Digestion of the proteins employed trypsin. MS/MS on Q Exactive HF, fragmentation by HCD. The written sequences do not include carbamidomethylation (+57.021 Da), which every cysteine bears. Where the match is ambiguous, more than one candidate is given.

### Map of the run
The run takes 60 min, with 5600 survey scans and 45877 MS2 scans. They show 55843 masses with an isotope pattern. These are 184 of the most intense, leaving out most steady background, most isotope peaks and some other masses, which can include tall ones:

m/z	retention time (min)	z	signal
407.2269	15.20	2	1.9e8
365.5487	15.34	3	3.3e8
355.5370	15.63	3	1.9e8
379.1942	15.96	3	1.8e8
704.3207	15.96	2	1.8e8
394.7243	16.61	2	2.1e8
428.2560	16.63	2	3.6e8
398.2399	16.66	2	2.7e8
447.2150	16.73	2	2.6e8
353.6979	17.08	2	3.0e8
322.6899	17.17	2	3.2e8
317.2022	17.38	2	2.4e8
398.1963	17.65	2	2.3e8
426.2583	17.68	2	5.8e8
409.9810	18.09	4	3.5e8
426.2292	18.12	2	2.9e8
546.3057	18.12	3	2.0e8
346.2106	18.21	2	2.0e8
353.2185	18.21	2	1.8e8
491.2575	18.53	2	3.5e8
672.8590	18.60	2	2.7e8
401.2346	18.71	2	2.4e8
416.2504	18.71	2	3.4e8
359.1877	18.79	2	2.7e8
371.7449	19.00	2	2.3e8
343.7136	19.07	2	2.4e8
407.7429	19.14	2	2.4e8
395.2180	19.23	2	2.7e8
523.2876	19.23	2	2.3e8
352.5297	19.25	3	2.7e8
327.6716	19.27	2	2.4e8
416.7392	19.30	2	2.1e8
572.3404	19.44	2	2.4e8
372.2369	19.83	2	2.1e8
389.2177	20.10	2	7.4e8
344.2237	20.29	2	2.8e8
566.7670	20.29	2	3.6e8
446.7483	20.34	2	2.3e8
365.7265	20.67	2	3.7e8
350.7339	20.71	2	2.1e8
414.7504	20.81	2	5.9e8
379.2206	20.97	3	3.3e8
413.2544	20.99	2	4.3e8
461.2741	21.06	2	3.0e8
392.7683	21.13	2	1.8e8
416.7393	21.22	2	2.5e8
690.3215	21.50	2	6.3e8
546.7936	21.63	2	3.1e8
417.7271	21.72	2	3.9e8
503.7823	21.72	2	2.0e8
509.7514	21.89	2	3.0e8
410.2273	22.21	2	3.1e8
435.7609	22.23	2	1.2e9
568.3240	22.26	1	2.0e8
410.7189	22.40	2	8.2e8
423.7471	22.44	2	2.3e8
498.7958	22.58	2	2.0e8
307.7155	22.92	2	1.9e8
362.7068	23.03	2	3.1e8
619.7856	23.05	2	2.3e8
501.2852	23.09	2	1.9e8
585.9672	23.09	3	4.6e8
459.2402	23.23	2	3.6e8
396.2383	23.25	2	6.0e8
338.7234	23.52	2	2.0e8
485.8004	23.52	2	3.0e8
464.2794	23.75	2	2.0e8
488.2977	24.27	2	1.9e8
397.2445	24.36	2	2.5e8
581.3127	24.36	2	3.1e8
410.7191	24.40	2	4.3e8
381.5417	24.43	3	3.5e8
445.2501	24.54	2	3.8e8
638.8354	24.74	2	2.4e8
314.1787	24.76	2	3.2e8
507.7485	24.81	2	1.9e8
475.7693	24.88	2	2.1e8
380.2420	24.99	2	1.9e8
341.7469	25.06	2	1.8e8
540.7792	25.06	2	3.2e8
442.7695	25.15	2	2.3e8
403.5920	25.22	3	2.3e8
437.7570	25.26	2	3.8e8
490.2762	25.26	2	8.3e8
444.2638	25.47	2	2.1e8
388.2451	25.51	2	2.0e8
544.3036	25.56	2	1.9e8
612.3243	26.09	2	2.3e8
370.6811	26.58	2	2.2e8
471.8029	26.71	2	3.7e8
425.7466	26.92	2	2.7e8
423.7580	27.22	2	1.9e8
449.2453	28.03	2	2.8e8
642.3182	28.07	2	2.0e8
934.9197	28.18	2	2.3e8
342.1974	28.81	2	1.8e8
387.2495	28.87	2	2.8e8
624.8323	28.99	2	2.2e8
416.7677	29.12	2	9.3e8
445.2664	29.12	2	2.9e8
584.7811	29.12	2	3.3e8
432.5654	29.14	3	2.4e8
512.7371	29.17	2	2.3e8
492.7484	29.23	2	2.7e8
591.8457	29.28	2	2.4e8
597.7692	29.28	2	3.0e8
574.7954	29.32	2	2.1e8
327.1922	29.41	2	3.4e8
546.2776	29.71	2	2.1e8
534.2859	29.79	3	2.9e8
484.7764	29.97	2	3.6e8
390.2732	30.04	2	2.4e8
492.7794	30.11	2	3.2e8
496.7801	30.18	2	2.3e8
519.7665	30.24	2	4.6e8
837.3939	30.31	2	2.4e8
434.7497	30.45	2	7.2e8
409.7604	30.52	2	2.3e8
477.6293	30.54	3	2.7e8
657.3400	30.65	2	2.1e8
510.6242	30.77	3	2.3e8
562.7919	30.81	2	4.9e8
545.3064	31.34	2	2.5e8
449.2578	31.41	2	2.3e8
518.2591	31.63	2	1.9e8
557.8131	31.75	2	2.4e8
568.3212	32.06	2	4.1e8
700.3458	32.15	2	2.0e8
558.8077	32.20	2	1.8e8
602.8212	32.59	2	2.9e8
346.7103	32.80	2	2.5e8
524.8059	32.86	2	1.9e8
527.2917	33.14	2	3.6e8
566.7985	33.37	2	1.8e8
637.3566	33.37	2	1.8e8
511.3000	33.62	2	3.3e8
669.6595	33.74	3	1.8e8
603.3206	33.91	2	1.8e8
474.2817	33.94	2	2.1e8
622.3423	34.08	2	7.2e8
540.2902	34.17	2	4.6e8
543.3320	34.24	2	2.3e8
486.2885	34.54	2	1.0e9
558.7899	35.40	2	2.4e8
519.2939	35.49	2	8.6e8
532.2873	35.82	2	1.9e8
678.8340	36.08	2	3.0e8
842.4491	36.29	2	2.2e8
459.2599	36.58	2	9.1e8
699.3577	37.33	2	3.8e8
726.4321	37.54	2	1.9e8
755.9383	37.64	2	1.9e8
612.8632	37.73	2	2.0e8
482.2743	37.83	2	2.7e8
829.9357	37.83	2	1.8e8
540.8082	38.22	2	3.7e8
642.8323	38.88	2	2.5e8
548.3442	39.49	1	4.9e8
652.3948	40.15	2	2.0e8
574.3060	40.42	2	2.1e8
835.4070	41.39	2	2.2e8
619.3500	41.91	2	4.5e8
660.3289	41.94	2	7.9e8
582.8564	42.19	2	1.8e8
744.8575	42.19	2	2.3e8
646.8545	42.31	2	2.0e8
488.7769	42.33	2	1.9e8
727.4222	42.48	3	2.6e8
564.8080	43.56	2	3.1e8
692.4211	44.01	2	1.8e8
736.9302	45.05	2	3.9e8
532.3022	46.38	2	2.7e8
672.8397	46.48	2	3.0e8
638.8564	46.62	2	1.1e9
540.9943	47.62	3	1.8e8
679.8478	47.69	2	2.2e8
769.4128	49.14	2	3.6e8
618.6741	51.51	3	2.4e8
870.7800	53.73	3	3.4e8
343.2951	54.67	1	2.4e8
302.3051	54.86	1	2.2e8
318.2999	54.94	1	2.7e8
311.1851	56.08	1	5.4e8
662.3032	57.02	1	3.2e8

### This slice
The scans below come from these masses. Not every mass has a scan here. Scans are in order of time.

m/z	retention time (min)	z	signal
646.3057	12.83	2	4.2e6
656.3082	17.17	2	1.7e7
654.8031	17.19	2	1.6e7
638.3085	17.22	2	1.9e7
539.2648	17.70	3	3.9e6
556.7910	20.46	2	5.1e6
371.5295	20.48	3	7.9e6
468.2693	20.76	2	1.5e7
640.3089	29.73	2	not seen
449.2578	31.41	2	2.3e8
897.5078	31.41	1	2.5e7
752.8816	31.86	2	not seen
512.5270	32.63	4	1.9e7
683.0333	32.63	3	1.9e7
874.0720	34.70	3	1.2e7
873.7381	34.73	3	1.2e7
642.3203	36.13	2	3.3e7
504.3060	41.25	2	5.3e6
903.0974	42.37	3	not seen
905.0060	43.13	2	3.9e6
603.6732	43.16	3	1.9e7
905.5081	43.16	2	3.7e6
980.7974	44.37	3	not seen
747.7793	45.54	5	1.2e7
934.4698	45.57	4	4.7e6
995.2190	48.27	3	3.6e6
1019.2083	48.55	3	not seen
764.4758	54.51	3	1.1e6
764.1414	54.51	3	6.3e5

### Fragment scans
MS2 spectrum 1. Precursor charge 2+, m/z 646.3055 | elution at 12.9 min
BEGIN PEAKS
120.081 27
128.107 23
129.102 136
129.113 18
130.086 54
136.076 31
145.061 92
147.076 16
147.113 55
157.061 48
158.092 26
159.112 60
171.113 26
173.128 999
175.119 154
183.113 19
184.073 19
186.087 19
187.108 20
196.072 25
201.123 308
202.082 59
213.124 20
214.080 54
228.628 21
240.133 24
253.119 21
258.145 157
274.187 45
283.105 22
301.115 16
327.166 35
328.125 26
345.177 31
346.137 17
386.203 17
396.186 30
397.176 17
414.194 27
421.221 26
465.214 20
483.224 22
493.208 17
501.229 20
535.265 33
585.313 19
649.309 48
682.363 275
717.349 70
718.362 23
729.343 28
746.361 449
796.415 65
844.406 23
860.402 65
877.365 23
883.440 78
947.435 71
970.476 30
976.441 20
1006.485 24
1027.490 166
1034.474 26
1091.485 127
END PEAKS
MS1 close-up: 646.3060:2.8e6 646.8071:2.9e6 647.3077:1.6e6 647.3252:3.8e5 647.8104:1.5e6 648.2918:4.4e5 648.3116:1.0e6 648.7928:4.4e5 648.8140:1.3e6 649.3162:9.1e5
Candidate: SLGSSNPNNM[+15.9949]VR
How sure: 99%
Annotated peaks:
ion	m/z
Imm-R	129.113
int(GS)	145.061
y1-NH3	158.092
int(LG)	171.113
a2	173.128
y1	175.119
b2-H2O	183.113
int(SN-H2O)	184.073
b2	201.123
int(SN)	202.082
b3-H2O	240.133
b3	258.145
y2	274.187
b4-H2O	327.166
b4	345.177
int(GSSN)	346.137
b5-H2O	414.194
y3	421.221
y8-H2O 2+	465.214
y4	535.265
y5-CH4SO	585.313
y5	649.309
y6-CH4SO	682.363
y6	746.361
y7	860.402
y8-CH4SO	883.440
y8	947.435
y10-CH4SO	1027.490
y9	1034.474
y10	1091.485

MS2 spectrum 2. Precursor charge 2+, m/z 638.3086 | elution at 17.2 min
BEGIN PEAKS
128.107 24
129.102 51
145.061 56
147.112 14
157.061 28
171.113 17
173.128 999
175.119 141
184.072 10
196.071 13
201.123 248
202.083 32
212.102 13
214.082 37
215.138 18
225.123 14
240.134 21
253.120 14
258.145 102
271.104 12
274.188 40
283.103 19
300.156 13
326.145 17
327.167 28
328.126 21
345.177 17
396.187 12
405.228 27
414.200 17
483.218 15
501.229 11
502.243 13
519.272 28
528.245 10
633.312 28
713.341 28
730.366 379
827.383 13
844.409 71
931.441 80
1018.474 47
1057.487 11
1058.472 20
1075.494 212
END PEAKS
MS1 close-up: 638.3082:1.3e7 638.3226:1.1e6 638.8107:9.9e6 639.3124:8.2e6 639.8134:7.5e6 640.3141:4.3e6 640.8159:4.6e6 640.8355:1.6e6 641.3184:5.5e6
Relative to scan 1, the neutral mass is about 15.99 Da lighter. Shared peaks include scan 1's b2, b3, b4, y1 and y2. Shifted by that mass: scan 1's y3 to 405.228, y4 to 519.272, y5 to 633.312, y6 to 730.366, y7 to 844.409.
Candidate: SLGSSNPNNMVR
How sure: 99%
Annotated peaks:
ion	m/z
int(GS)	145.061
int(LG)	171.113
a2	173.128
y1	175.119
int(SN-H2O)	184.072
b2	201.123
int(SN)	202.083
int(NP)	212.102
b3-H2O	240.134
b3	258.145
y2	274.188
int(NPN)	326.145
b4-H2O	327.167
b4	345.177
y3	405.228
b5-H2O	414.200
y9-NH3 2+	501.229
y4-NH3	502.243
y4	519.272
b6-H2O	528.245
y5	633.312
y6-NH3	713.341
y6	730.366
y7-NH3	827.383
y7	844.409
y8	931.441
y9	1018.474
y10-H2O	1057.487
y10-NH3	1058.472
y10	1075.494

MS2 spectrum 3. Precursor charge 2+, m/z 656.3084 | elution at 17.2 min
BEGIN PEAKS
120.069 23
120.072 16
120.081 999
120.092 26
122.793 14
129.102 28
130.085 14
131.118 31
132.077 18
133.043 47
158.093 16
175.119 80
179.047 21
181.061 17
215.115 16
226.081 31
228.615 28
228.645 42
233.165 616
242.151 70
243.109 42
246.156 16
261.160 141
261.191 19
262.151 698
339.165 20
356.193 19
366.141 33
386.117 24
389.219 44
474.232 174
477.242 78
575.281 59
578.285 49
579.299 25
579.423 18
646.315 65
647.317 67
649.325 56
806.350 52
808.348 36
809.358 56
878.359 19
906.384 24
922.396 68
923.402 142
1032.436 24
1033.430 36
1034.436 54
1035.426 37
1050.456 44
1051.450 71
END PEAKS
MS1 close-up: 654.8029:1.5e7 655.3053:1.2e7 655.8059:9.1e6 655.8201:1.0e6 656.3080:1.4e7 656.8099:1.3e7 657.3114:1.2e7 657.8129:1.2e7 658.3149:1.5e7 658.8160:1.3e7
Candidate: FLQNCATPDSR isolated at M+3
How sure: 99%
Annotated peaks:
ion	m/z
Imm-F	120.081
Imm-C(cam)	133.043
y1-NH3	158.093
y1	175.119
int(QN-CO)	215.115
a2	233.165
int(LQ)	242.151
int(QN)	243.109
b2	261.160
y2	262.151
int(LQN)	356.193
b3	389.219
y4	474.232
y5	575.281
y6	646.315
y6 M+1	647.317
y7	806.350

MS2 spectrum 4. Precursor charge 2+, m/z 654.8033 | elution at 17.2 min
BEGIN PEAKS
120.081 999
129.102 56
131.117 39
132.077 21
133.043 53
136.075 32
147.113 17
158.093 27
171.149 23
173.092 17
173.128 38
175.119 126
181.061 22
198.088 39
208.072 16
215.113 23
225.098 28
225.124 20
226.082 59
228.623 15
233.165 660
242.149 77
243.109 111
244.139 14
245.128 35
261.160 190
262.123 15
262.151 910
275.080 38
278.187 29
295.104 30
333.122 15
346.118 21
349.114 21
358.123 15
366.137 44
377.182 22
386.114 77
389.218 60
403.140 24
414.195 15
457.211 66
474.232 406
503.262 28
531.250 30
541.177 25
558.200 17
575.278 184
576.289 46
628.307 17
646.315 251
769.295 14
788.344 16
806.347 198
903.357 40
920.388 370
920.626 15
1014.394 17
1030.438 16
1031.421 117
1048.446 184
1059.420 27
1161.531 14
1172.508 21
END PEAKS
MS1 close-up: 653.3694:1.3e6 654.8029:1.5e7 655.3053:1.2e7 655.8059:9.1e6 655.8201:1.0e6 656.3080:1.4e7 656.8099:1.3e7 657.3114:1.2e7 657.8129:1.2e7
Candidate: FLQNCATPDSR
How sure: 99%
Annotated peaks:
ion	m/z
Imm-F	120.081
Imm-C(cam)	133.043
y1-NH3	158.093
int(AT)	173.092
y1	175.119
int(QN-CO)	215.113
a2	233.165
int(LQ)	242.149
int(QN)	243.109
y2-H2O	244.139
b2	261.160
y2	262.151
int(NC)	275.080
int(CAT)	333.122
int(NCA)	346.118
y3	377.182
b3	389.218
int(QNC)	403.140
y4	474.232
b4	503.262
y5	575.278
y6-H2O	628.307
y6	646.315
y7	806.347
y8-NH3	903.357
y8	920.388
b9-NH3	1030.438
y9-NH3	1031.421
y9	1048.446
y10	1161.531

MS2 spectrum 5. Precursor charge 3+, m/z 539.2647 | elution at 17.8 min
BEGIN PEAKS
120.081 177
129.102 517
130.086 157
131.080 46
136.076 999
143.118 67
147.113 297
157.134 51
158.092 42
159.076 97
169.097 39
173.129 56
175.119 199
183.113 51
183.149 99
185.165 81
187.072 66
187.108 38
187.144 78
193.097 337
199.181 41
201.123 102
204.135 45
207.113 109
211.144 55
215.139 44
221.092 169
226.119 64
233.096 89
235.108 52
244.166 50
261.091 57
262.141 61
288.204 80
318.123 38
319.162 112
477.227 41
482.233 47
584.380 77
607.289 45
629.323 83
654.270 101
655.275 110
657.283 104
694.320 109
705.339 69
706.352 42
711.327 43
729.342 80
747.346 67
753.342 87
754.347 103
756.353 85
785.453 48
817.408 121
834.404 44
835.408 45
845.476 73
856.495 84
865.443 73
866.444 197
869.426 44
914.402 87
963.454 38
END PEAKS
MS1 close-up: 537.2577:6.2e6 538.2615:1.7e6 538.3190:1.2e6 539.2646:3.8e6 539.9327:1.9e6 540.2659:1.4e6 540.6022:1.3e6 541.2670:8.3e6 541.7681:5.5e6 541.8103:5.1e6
Candidate: ASKEETTIVDGYGDK isolated at M+3
How sure: 99%
Annotated peaks:
ion	m/z
y1-H2O	129.102
y1-NH3	130.086
a2	131.080
Imm-Y	136.076
y1	147.113
b2	159.076
y2	262.141
y3	319.162
y4	482.233
y6	654.270
y6 M+1	655.275
b7-H2O	729.342
b7	747.346
y7	753.342
y7 M+1	754.347

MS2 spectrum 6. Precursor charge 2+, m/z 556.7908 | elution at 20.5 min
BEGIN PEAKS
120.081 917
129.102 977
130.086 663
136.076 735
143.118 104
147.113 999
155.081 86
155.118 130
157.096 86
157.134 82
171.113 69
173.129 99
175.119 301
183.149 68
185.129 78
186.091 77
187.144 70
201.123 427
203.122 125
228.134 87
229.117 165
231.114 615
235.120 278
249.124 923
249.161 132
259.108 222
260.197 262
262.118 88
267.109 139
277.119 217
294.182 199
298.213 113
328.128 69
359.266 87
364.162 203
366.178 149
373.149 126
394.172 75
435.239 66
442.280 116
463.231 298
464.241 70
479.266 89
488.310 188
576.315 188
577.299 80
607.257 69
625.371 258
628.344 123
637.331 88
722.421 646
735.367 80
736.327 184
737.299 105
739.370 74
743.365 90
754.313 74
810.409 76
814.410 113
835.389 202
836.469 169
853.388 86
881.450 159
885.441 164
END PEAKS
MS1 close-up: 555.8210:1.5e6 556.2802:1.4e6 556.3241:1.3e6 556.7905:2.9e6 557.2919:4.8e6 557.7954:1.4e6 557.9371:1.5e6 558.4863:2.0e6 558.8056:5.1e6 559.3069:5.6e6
Candidate: EFNPHEVIK
How sure: 99%
Annotated peaks:
ion	m/z
Imm-F	120.081
y1-H2O	129.102
y1-NH3	130.086
y1	147.113
int(EV-CO)	201.123
int(EV)	229.117
int(PH)	235.120
a2	249.124
b2-H2O	259.108
y2	260.197
int(FN)	262.118
int(HE)	267.109
b2	277.119
y3	359.266
int(PHE)	364.162
int(HEV)	366.178
b3-H2O	373.149
int(PHEV)	463.231
int(HEVI)	479.266
y4	488.310
int(PHEVI)	576.315
b5-H2O	607.257
y5	625.371
y6	722.421
b6-NH3	737.299
b6	754.313
y7	836.469
b7	853.388

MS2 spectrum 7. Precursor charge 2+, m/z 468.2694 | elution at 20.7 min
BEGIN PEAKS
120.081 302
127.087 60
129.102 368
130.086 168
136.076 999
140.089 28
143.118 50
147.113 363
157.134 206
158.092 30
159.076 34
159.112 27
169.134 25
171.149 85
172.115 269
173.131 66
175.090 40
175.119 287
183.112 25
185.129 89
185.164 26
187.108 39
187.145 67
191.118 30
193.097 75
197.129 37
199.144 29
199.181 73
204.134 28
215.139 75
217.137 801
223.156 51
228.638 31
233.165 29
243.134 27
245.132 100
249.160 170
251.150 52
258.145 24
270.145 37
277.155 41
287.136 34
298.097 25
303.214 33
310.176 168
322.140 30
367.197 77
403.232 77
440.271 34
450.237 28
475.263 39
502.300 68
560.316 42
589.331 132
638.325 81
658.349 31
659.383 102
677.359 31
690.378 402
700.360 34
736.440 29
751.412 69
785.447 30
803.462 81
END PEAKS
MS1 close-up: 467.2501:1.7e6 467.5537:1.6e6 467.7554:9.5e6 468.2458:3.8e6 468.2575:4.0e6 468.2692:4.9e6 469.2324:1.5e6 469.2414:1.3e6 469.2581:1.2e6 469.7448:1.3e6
Candidate: ALLYQTAR
How sure: 65%
Annotated peaks:
ion	m/z
Imm-Y	136.076
a2	157.134
y1-NH3	158.092
y1	175.119
b2	185.129
y6-H2O 2+	367.197
y4	475.263
b5	589.331
y5	638.325
b6	690.378
y6	751.412

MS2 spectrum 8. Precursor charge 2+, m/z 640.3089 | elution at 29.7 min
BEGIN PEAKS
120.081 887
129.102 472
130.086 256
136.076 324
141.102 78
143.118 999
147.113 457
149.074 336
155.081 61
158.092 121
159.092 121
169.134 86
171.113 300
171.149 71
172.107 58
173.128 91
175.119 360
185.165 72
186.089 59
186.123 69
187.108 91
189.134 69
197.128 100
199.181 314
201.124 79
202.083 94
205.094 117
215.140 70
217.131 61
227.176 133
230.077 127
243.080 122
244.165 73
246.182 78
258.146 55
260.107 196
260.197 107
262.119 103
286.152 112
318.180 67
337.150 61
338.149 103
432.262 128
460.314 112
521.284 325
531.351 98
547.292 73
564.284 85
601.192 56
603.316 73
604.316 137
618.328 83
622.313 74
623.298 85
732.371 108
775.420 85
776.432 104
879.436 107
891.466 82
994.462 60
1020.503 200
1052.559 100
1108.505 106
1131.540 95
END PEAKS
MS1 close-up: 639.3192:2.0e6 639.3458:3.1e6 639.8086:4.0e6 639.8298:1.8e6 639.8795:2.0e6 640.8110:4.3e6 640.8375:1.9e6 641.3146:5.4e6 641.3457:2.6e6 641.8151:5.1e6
Candidate: AVNDFNADWVK isolated at M+1
How sure: 99%
Annotated peaks:
ion	m/z
Imm-F	120.081
y1-H2O	129.102
y1-NH3	130.086
a2	143.118
y1	147.113
Imm-W	159.092
b2	171.113
y2	246.182
y3	432.262
y4	547.292
y5	618.328
y6	732.371
y7	879.436
y8	994.462
y9	1108.505

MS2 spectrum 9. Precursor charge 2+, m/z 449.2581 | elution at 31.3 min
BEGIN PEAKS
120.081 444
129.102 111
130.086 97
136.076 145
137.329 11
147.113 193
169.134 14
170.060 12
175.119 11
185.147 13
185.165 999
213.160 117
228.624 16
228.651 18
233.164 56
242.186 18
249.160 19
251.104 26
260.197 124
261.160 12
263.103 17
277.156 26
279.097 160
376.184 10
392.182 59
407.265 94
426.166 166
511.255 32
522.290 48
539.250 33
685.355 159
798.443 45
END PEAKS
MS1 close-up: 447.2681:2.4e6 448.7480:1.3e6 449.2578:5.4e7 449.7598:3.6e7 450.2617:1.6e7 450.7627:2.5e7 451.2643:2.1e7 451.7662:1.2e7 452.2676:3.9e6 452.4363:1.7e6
Candidate: VIYDFIK
How sure: 99%
Annotated peaks:
ion	m/z
Imm-F	120.081
y1-H2O	129.102
y1-NH3	130.086
Imm-Y	136.076
y1	147.113
a2	185.165
b2	213.160
int(FI-CO)	233.164
y2-H2O	242.186
int(IY-CO)	249.160
int(YD-CO)	251.104
y2	260.197
int(FI)	261.160
int(DF)	263.103
int(IY)	277.156
int(YD)	279.097
int(DFI)	376.184
int(IYD)	392.182
y3	407.265
int(YDF)	426.166
y4	522.290
int(IYDF)	539.250
y5	685.355
y6	798.443

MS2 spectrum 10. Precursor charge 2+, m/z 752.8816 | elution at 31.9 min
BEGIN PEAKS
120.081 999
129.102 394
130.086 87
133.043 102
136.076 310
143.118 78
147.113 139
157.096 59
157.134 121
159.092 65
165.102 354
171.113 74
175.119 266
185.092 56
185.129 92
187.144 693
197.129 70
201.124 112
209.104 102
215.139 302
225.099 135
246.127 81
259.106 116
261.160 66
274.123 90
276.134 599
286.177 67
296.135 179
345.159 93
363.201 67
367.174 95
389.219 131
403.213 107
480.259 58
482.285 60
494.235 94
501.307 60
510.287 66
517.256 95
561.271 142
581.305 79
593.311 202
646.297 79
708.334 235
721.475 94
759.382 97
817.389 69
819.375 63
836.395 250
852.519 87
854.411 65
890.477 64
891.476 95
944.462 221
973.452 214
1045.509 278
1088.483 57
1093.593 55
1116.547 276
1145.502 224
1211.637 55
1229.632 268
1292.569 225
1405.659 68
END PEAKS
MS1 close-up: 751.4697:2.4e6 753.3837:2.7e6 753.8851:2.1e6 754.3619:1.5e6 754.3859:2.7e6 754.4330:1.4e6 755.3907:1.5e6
Candidate: FQLATGQLENPMR
How sure: 99%
Annotated peaks:
ion	m/z
Imm-F	120.081
y1	175.119
b2-NH3	259.106
b2	276.134
b3	389.219
y3	403.213
y4	517.256
y5	646.297
y6	759.382
y8	944.462
y9	1045.509
y10	1116.547
y11	1229.632
Likely also present: TLASHALCIFGDHQDVMSTR (3+), giving b2 215.139, b3 286.177, y3 363.201, b6 581.305, y5 593.311, y6 708.334, y7 836.395, y8 973.452, y9 1088.483, y10 1145.502, y11 1292.569, y12 1405.659

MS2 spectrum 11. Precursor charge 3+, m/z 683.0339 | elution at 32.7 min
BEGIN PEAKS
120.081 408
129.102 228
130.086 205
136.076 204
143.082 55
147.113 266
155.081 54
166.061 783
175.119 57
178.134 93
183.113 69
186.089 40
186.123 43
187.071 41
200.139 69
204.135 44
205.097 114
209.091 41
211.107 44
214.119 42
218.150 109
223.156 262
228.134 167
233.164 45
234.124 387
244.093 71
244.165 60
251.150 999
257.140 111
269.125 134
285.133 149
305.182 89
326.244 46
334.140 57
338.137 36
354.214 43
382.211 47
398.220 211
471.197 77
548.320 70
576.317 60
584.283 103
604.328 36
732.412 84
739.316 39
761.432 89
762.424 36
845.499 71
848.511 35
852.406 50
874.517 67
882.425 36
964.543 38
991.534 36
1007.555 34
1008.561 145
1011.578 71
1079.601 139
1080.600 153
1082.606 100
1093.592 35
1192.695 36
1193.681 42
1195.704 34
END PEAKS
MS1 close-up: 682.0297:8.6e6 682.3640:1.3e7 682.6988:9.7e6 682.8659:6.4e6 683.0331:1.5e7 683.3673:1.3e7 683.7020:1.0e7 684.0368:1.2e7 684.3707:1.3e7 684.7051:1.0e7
Candidate: IHFGEPGNLAYLRPNFAK isolated at M+3
How sure: 99%
Annotated peaks:
ion	m/z
Imm-F	120.081
y1-H2O	129.102
y1-NH3	130.086
Imm-Y	136.076
y1	147.113
int(PG)	155.081
y3 2+	183.113
int(GE)	187.071
y2-H2O	200.139
int(FG)	205.097
y2	218.150
a2	223.156
int(NL)	228.134
b2	251.150
int(HF-CO)	257.140
int(PGN)	269.125
int(HF)	285.133
int(FGE)	334.140
int(PGNL)	382.211
b3	398.220
int(HFGE)	471.197
y5	576.317
b5	584.283
y6	732.412
y7	845.499
b8	852.406
y8-NH3	991.534
y8	1008.561
y9	1079.601
y9 M+1	1080.600
y10	1192.695

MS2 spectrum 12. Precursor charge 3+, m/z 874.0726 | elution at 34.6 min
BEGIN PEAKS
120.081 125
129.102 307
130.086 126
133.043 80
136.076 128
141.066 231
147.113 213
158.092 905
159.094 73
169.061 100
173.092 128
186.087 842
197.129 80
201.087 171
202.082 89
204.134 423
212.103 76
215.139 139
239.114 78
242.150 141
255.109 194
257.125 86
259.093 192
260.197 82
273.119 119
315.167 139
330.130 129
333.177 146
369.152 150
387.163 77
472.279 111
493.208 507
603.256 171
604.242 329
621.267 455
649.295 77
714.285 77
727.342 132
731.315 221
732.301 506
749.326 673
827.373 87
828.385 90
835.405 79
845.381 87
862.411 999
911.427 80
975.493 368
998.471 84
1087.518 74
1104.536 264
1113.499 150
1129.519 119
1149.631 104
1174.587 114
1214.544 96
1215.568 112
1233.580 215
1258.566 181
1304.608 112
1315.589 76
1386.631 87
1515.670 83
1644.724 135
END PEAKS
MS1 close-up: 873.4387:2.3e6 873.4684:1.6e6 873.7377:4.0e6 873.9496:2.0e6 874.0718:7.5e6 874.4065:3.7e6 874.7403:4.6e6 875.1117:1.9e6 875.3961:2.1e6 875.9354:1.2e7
Candidate: NASNPLTHYDTTAEEILQQCEGK isolated at M+1
How sure: 99%
Annotated peaks:
ion	m/z
y1-H2O	129.102
y1-NH3	130.086
Imm-C(cam)	133.043
Imm-Y	136.076
y1	147.113
a2	158.092
a2 M+1	159.094
b2-NH3	169.061
int(TA)	173.092
b2	186.087
int(LT-H2O)	197.129
int(AE)	201.087
int(SN)	202.082
y2	204.134
int(NP)	212.103
int(LT)	215.139
int(TH)	239.114
int(LQ)	242.150
b3-H2O	255.109
int(QQ)	257.125
int(EE)	259.093
b3	273.119
y3-H2O	315.167
int(AEE)	330.130
y3	333.177
b4-H2O	369.152
b4	387.163
y4	493.208
y5-H2O	603.256
y5-NH3	604.242
y5	621.267
b12-H2O 2+	649.295
int(PLTHYD)	727.342
y6-H2O	731.315
y6-NH3	732.301
y6	749.326
b8	835.405
y7-NH3	845.381
y7	862.411
y8	975.493
b9	998.471
y9-NH3	1087.518
y9	1104.536
b10	1113.499
b11	1214.544
y10-H2O	1215.568
y10	1233.580
y11	1304.608
b12	1315.589
b13	1386.631
b14	1515.670
b15	1644.724

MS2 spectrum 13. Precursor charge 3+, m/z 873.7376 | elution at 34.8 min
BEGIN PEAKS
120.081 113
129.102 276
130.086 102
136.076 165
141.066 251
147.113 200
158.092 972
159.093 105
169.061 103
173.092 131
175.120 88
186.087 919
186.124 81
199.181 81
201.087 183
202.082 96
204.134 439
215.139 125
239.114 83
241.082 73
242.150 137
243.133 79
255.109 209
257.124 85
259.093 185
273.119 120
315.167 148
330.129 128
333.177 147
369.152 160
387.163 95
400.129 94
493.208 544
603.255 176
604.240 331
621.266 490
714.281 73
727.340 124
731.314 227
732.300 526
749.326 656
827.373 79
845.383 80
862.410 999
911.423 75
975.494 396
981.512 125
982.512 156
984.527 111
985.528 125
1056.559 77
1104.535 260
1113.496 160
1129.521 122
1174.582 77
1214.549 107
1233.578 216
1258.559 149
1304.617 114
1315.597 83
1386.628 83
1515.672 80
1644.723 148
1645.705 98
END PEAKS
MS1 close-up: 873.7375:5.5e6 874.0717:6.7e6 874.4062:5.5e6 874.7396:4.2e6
Candidate: NASNPLTHYDTTAEEILQQCEGK
How sure: 99%
Annotated peaks:
ion	m/z
y1-H2O	129.102
y1-NH3	130.086
Imm-Y	136.076
y1	147.113
a2	158.092
b2-NH3	169.061
int(TA)	173.092
b2	186.087
y2-H2O	186.124
int(AE)	201.087
int(SN)	202.082
y2	204.134
int(LT)	215.139
int(TH)	239.114
int(EE-H2O)	241.082
int(LQ)	242.150
int(EI)	243.133
b3-H2O	255.109
int(QQ)	257.124
int(EE)	259.093
b3	273.119
y3-H2O	315.167
int(AEE)	330.129
y3	333.177
b4-H2O	369.152
b4	387.163
y4	493.208
y5-H2O	603.255
y5-NH3	604.240
y5	621.266
int(PLTHYD)	727.340
y6-H2O	731.314
y6-NH3	732.300
y6	749.326
y7-NH3	845.383
y7	862.410
y8	975.494
y9	1104.535
b10	1113.496
b11	1214.549
y10	1233.578
y11	1304.617
b12	1315.597
b13	1386.628
b14	1515.672
b15	1644.723

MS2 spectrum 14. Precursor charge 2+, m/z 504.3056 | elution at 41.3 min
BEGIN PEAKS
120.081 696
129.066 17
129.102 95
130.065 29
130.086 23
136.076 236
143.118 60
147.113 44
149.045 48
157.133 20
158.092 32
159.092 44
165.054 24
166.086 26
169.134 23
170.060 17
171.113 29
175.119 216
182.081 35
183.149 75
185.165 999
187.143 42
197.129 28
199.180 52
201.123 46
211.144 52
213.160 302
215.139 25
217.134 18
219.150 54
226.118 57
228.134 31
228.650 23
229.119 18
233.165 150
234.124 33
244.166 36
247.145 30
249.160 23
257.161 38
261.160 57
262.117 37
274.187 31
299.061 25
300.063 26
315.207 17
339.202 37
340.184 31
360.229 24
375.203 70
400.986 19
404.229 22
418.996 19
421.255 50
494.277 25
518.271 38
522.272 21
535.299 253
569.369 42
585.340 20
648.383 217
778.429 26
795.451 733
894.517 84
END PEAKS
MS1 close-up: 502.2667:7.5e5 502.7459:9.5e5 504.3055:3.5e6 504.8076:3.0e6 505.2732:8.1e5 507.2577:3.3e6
Candidate: LVFLNFVR
How sure: 99%
Annotated peaks:
ion	m/z
Imm-F	120.081
y1-NH3	158.092
y1	175.119
a2	185.165
b2	213.160
int(VF-CO)	219.150
int(LN)	228.134
int(FL-CO)	233.165
int(NF-CO)	234.124
int(VF)	247.145
y2-NH3	257.161
int(FL)	261.160
int(NF)	262.117
y2	274.187
b3	360.229
int(FLN)	375.203
y3-NH3	404.229
y3	421.255
y4-NH3	518.271
int(FLNF)	522.272
y4	535.299
y5	648.383
y6-NH3	778.429
y6	795.451
y7	894.517

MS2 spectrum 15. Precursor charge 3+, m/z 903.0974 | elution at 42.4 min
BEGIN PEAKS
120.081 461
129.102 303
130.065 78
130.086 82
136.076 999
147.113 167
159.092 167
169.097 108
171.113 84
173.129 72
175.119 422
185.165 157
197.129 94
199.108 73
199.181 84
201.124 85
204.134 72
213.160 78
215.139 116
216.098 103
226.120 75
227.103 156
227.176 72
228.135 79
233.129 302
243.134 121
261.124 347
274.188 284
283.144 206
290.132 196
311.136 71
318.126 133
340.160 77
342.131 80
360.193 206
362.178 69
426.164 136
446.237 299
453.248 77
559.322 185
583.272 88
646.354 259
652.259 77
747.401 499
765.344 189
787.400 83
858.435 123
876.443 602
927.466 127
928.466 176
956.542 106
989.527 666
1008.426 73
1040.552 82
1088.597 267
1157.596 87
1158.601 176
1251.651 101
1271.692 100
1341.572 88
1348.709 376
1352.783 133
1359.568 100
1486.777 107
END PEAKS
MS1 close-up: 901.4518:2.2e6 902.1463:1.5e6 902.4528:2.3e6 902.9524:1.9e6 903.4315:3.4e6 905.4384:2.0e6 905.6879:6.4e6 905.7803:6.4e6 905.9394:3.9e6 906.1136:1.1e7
Candidate: YFDPELNESYTPYVIETSIGVDR
How sure: 50%
Next best: YFDPEINESYTPYVIETSIGVDR (confidence 50%)
Annotated peaks, taking the likeliest candidate:
ion	m/z
Imm-F	120.081
Imm-Y	136.076
int(IG)	171.113
int(SI-CO)	173.129
y1	175.119
int(VI-CO)	185.165
int(TP)	199.108
int(SI)	201.124
int(VI)	213.160
int(EL-CO)	215.139
int(PE)	227.103
int(LN)	228.135
int(PY-CO)	233.129
int(EL)	243.134
int(PY)	261.124
a2	283.144
b2	311.136
int(DPE)	342.131
int(PYV)	360.193
b3	426.164
y4	446.237
y5	559.322
int(PELNE)	583.272
y6	646.354
b5	652.259
y7	747.401
b6	765.344
y8-H2O	858.435
y8	876.443
y9	989.527
b8	1008.426
y10	1088.597
y11	1251.651
b11-H2O	1341.572
y12	1348.709
b11	1359.568

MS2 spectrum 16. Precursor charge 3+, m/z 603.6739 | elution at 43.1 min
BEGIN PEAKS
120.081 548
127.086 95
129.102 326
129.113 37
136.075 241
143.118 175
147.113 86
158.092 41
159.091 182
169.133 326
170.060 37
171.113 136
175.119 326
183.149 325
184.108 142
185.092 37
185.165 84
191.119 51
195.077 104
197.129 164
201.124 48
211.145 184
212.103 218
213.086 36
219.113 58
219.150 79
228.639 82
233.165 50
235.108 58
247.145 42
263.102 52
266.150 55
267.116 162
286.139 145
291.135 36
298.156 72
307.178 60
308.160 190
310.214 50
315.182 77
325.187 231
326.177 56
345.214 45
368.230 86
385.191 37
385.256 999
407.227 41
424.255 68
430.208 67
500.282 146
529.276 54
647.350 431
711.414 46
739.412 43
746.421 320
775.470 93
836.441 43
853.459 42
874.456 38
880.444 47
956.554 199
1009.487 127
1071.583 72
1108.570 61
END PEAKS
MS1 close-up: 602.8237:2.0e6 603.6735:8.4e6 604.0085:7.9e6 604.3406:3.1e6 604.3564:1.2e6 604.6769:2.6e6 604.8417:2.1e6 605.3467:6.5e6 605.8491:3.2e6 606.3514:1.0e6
Candidate: NPLVWKDPLVFDPLR
How sure: 99%
Annotated peaks:
ion	m/z
Imm-F	120.081
Imm-R	129.113
y1-NH3	158.092
Imm-W	159.091
y1	175.119
int(PL-CO)	183.149
a2	184.108
int(DP-CO)	185.092
b2-NH3	195.077
int(PL)	211.145
b2	212.103
int(DP)	213.086
int(VF-CO)	219.150
int(FD-CO)	235.108
int(VF)	247.145
int(FD)	263.102
b3-H2O	307.178
b3-NH3	308.160
int(PLV)	310.214
int(WK)	315.182
b3	325.187
y3-NH3	368.230
y3	385.256
b4-NH3	407.227
b4	424.255
int(WKD)	430.208
y4	500.282
int(VWKD)	529.276
y5	647.350
int(PLVWKD)	739.412
y6	746.421
b7	853.459
y8	956.554
y9	1071.583

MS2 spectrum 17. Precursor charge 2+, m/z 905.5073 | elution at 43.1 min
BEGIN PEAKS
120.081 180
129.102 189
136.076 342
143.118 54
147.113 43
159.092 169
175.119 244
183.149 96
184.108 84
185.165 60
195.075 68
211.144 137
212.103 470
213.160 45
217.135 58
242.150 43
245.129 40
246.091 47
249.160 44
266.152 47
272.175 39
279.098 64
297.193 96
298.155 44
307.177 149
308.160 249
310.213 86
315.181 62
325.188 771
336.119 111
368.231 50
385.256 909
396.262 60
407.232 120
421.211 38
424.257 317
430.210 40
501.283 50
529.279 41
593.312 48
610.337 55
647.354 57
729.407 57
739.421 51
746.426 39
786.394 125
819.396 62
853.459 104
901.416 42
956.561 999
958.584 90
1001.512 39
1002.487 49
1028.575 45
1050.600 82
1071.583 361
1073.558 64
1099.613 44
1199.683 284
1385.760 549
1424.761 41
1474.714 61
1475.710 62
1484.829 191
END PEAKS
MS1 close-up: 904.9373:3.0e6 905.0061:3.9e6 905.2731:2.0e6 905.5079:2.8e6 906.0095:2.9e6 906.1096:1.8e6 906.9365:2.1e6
Candidate: NPLVWKDPLVFDPLR isolated at M+1
How sure: 99%
Annotated peaks:
ion	m/z
Imm-F	120.081
Imm-W	159.092
y1	175.119
int(PL-CO)	183.149
a2	184.108
int(LV-CO)	185.165
b2-NH3	195.075
int(PL)	211.144
b2	212.103
int(LV)	213.160
a3	297.193
b3-H2O	307.177
b3-NH3	308.160
int(PLV)	310.213
int(WK)	315.181
b3	325.188
y3-NH3	368.231
y3	385.256
a4	396.262
b4-NH3	407.232
b4	424.257
int(WKD)	430.210
int(VWKD)	529.279
b5-NH3	593.312
b5	610.337
y5	647.354
int(PLVWKD)	739.421
y6	746.426
b7	853.459
y8	956.561
y9	1071.583
y10	1199.683
y11	1385.760
b12	1424.761
y12	1484.829

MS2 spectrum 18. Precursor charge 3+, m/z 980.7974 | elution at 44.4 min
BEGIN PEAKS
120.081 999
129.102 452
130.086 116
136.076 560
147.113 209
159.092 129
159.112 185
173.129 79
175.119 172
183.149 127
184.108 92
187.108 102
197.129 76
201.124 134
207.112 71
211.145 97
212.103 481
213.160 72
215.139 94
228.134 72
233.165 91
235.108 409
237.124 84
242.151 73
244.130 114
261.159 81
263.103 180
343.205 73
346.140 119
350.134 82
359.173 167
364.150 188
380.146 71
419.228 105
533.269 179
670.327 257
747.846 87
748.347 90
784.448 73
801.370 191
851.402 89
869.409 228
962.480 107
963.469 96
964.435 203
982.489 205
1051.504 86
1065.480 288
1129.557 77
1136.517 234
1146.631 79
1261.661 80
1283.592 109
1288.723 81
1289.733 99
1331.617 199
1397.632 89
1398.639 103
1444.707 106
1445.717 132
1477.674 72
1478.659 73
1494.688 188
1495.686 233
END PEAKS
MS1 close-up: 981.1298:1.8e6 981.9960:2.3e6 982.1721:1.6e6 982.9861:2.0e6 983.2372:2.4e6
Candidate: unknown

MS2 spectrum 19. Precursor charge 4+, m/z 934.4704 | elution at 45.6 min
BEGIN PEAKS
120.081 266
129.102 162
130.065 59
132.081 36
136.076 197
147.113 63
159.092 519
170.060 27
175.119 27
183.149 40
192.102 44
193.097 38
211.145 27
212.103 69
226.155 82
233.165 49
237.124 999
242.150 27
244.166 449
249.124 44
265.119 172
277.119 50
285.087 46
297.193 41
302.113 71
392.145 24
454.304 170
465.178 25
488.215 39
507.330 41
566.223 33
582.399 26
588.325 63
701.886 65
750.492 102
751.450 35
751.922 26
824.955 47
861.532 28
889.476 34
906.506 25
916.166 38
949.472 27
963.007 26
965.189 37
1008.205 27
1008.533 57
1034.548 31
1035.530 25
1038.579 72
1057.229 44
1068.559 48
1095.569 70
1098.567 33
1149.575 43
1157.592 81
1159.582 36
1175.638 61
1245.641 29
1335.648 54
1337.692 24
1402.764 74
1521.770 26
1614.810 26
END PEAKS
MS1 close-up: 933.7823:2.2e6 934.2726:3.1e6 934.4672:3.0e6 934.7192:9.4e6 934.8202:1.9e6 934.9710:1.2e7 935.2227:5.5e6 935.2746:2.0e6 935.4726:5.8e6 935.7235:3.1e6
Candidate: TYWDFEFPRPFLPNFEFVGGLHCQPAKPLPK
How sure: 99%
Annotated peaks:
ion	m/z
Imm-F	120.081
y1-H2O	129.102
Imm-Y	136.076
y1	147.113
Imm-W	159.092
int(LP-CO)	183.149
int(LP)	211.145
int(PN)	212.103
y2-H2O	226.155
a2	237.124
y2	244.166
int(FE-CO)	249.124
b2	265.119
int(FE)	277.119
int(PAK)	297.193
int(WD)	302.113
int(DFE)	392.145
y4	454.304
int(YWD)	465.178
int(PNFE)	488.215
int(PAKPL)	507.330
b4	566.223
y5	582.399
y10 2+	588.325
y13 2+	701.886
y7	750.492
y15 2+	824.955
y16 2+	889.476
y24 3+	916.166
y17 2+	963.007
y25 3+	965.189
y26 3+	1008.205
y26 3+ M+1	1008.533
y9	1038.579
y27 3+	1057.229
y19 2+	1068.559
y28 3+	1095.569
y29 3+	1157.592
y10	1175.638
y13	1402.764

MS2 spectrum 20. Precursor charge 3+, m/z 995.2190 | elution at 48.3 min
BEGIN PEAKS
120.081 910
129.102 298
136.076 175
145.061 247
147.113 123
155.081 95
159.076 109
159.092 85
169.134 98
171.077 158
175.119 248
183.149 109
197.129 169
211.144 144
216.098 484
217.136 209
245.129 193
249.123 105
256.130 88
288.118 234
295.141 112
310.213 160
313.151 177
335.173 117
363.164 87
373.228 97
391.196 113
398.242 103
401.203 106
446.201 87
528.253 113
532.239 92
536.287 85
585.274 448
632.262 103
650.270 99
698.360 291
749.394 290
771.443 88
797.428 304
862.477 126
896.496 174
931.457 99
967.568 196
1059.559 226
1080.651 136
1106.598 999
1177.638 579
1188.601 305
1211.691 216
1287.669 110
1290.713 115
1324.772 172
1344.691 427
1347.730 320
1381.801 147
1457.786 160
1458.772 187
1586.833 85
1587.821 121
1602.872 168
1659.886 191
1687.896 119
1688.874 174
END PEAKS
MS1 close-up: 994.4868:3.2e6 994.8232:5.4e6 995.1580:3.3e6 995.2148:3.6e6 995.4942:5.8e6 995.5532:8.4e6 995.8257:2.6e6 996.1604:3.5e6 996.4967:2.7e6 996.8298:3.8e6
Candidate: LPFKPSTPVIMIGPGTGIAPFIGFIQER
How sure: 99%
Annotated peaks:
ion	m/z
Imm-F	120.081
y1	175.119
a2	183.149
b2	211.144
int(GTG)	216.098
int(PGT)	256.130
int(PVI)	310.213
int(GPGT)	313.151
y6	749.394
b7	771.443
y7	862.477
b9	967.568
b10	1080.651
y9	1106.598
y10	1177.638
b11	1211.691
y11	1290.713
b12	1324.772
y12	1347.730
b13	1381.801
y15	1602.872
y16	1659.886

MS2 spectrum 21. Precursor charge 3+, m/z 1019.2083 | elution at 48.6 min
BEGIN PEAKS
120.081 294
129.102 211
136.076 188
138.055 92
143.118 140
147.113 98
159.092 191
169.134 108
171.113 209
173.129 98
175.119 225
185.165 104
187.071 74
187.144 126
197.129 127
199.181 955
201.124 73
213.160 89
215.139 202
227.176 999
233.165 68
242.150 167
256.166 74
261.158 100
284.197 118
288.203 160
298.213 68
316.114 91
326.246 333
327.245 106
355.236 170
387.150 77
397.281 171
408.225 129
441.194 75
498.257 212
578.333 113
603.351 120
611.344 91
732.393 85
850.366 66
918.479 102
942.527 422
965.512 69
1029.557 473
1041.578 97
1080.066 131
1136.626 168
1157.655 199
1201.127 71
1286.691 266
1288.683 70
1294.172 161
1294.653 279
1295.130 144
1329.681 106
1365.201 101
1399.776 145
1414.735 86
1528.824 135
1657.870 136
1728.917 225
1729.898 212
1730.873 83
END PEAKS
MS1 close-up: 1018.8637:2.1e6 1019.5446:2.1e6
Candidate: LIVAAGEEITESIAEEIEKSPIESVEIR isolated at M+1
How sure: 99%
Annotated peaks:
ion	m/z
int(VA-CO)	143.118
int(VA)	171.113
int(SI-CO)	173.129
y1	175.119
int(IV-CO)	185.165
int(GE)	187.071
int(IT-CO)	187.144
int(IT-H2O)	197.129
a2	199.181
int(SI)	201.124
int(IV)	213.160
int(IT)	215.139
b2	227.176
int(VAA)	242.150
int(IVA)	284.197
y2	288.203
int(GEE)	316.114
b3	326.246
int(IVAA)	355.236
int(AGEE)	387.150
b4	397.281
y5	603.351
y6	732.393
y8	942.527
y9	1029.557
y19 2+	1080.066
y10	1157.655
y21 2+	1201.127
y11	1286.691
y23 2+	1294.172
y24 2+	1329.681
y25 2+	1365.201
y12	1399.776
y26 2+	1414.735
y13	1528.824
y14	1657.870
y15	1728.917

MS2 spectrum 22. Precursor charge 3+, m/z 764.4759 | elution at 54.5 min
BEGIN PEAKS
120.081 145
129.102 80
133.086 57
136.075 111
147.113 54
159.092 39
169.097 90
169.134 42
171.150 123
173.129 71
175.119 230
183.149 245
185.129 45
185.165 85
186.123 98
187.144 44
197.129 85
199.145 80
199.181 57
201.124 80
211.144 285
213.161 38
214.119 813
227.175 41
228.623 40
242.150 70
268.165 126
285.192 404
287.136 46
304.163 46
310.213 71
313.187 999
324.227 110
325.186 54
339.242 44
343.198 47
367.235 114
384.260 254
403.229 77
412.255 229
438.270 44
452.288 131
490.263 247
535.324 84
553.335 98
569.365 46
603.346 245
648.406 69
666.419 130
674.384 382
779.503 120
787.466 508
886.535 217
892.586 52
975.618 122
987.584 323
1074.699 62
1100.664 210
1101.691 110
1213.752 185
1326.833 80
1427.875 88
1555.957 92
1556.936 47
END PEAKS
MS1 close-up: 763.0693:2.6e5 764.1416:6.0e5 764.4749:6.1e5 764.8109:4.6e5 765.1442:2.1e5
Candidate: GGVVVPIIQTLLLTVIALSVER isolated at M+1
How sure: 99%
Annotated peaks:
ion	m/z
int(VP-CO)	169.134
int(VV-CO)	171.150
int(TV-CO)	173.129
y1	175.119
int(PI-CO)	183.149
int(IA)	185.129
int(VI-CO)	185.165
a3	186.123
int(VP)	197.129
int(VV)	199.145
int(II-CO)	199.181
int(TV)	201.124
int(PI)	211.144
int(VI)	213.161
b3	214.119
int(II)	227.175
int(IQ)	242.150
a4	285.192
y2-NH3	287.136
y2	304.163
int(VPI)	310.213
b4	313.187
int(PII)	324.227
int(IQT-H2O)	325.186
int(IQT)	343.198
a5	384.260
y3	403.229
b5	412.255
int(PIIQ)	452.288
y4	490.263
int(PIIQT)	553.335
y5	603.346
int(PIIQTL)	666.419
y6	674.384
y7	787.466
y8	886.535
y9	987.584
y10	1100.664
y11	1213.752
y12	1326.833
y13	1427.875

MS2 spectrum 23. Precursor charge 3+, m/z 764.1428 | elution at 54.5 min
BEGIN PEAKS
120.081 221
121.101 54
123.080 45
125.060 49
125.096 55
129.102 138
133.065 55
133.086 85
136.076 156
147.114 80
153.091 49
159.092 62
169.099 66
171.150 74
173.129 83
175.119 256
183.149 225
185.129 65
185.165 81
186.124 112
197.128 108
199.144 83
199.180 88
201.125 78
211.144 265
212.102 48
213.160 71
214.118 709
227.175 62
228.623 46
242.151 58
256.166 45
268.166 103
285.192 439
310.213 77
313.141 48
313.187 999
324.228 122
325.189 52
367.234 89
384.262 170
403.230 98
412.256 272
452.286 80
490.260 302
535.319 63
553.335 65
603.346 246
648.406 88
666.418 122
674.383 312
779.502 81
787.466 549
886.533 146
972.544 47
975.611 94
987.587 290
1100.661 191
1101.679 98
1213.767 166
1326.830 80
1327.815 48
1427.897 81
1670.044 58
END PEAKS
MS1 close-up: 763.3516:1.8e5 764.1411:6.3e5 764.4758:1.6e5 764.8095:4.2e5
Candidate: GGVVVPIIQTLLLTVIALSVER
How sure: 99%
Annotated peaks:
ion	m/z
int(VV-CO)	171.150
int(TV-CO)	173.129
y1	175.119
int(PI-CO)	183.149
int(IA)	185.129
int(VI-CO)	185.165
a3	186.124
int(VP)	197.128
int(VV)	199.144
int(II-CO)	199.180
int(TV)	201.125
int(PI)	211.144
int(VI)	213.160
b3	214.118
int(II)	227.175
int(IQ)	242.151
int(GVV)	256.166
a4	285.192
int(VPI)	310.213
b4	313.187
int(PII)	324.228
a5	384.262
y3	403.230
b5	412.256
int(PIIQ)	452.286
y4	490.260
int(PIIQT)	553.335
y5	603.346
int(PIIQTL)	666.418
y6	674.383
y7	787.466
y8	886.533
y9	987.587
y10	1100.661
y11	1213.767
y12	1326.830
y13	1427.897
b17-H2O	1670.044

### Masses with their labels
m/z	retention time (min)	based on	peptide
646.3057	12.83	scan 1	SLGSSNPNNM[+15.9949]VR
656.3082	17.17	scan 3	FLQNCATPDSR isolated at M+3
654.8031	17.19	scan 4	FLQNCATPDSR
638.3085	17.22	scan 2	SLGSSNPNNMVR
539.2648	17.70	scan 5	ASKEETTIVDGYGDK isolated at M+3
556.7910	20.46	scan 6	EFNPHEVIK
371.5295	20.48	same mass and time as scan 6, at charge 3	EFNPHEVIK
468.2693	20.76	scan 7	ALLYQTAR (uncertain)
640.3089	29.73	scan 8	AVNDFNADWVK isolated at M+1
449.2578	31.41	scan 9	VIYDFIK
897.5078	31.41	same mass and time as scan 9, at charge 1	VIYDFIK
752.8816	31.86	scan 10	FQLATGQLENPMR
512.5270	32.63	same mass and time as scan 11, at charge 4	IHFGEPGNLAYLRPNFAK isolated at M+3
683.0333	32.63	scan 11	IHFGEPGNLAYLRPNFAK isolated at M+3
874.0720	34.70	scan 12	NASNPLTHYDTTAEEILQQCEGK isolated at M+1
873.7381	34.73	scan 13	NASNPLTHYDTTAEEILQQCEGK
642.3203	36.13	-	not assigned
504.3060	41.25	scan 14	LVFLNFVR
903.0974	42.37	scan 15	YFDPELNESYTPYVIETSIGVDR (I or L uncertain)
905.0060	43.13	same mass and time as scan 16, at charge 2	NPLVWKDPLVFDPLR
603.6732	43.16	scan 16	NPLVWKDPLVFDPLR
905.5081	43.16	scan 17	NPLVWKDPLVFDPLR isolated at M+1
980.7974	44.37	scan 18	not assigned
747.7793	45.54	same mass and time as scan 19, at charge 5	TYWDFEFPRPFLPNFEFVGGLHCQPAKPLPK
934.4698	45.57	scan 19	TYWDFEFPRPFLPNFEFVGGLHCQPAKPLPK
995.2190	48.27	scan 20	LPFKPSTPVIMIGPGTGIAPFIGFIQER
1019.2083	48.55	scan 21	LIVAAGEEITESIAEEIEKSPIESVEIR isolated at M+1
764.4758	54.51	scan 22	GGVVVPIIQTLLLTVIALSVER isolated at M+1
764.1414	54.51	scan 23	GGVVVPIIQTLLLTVIALSVER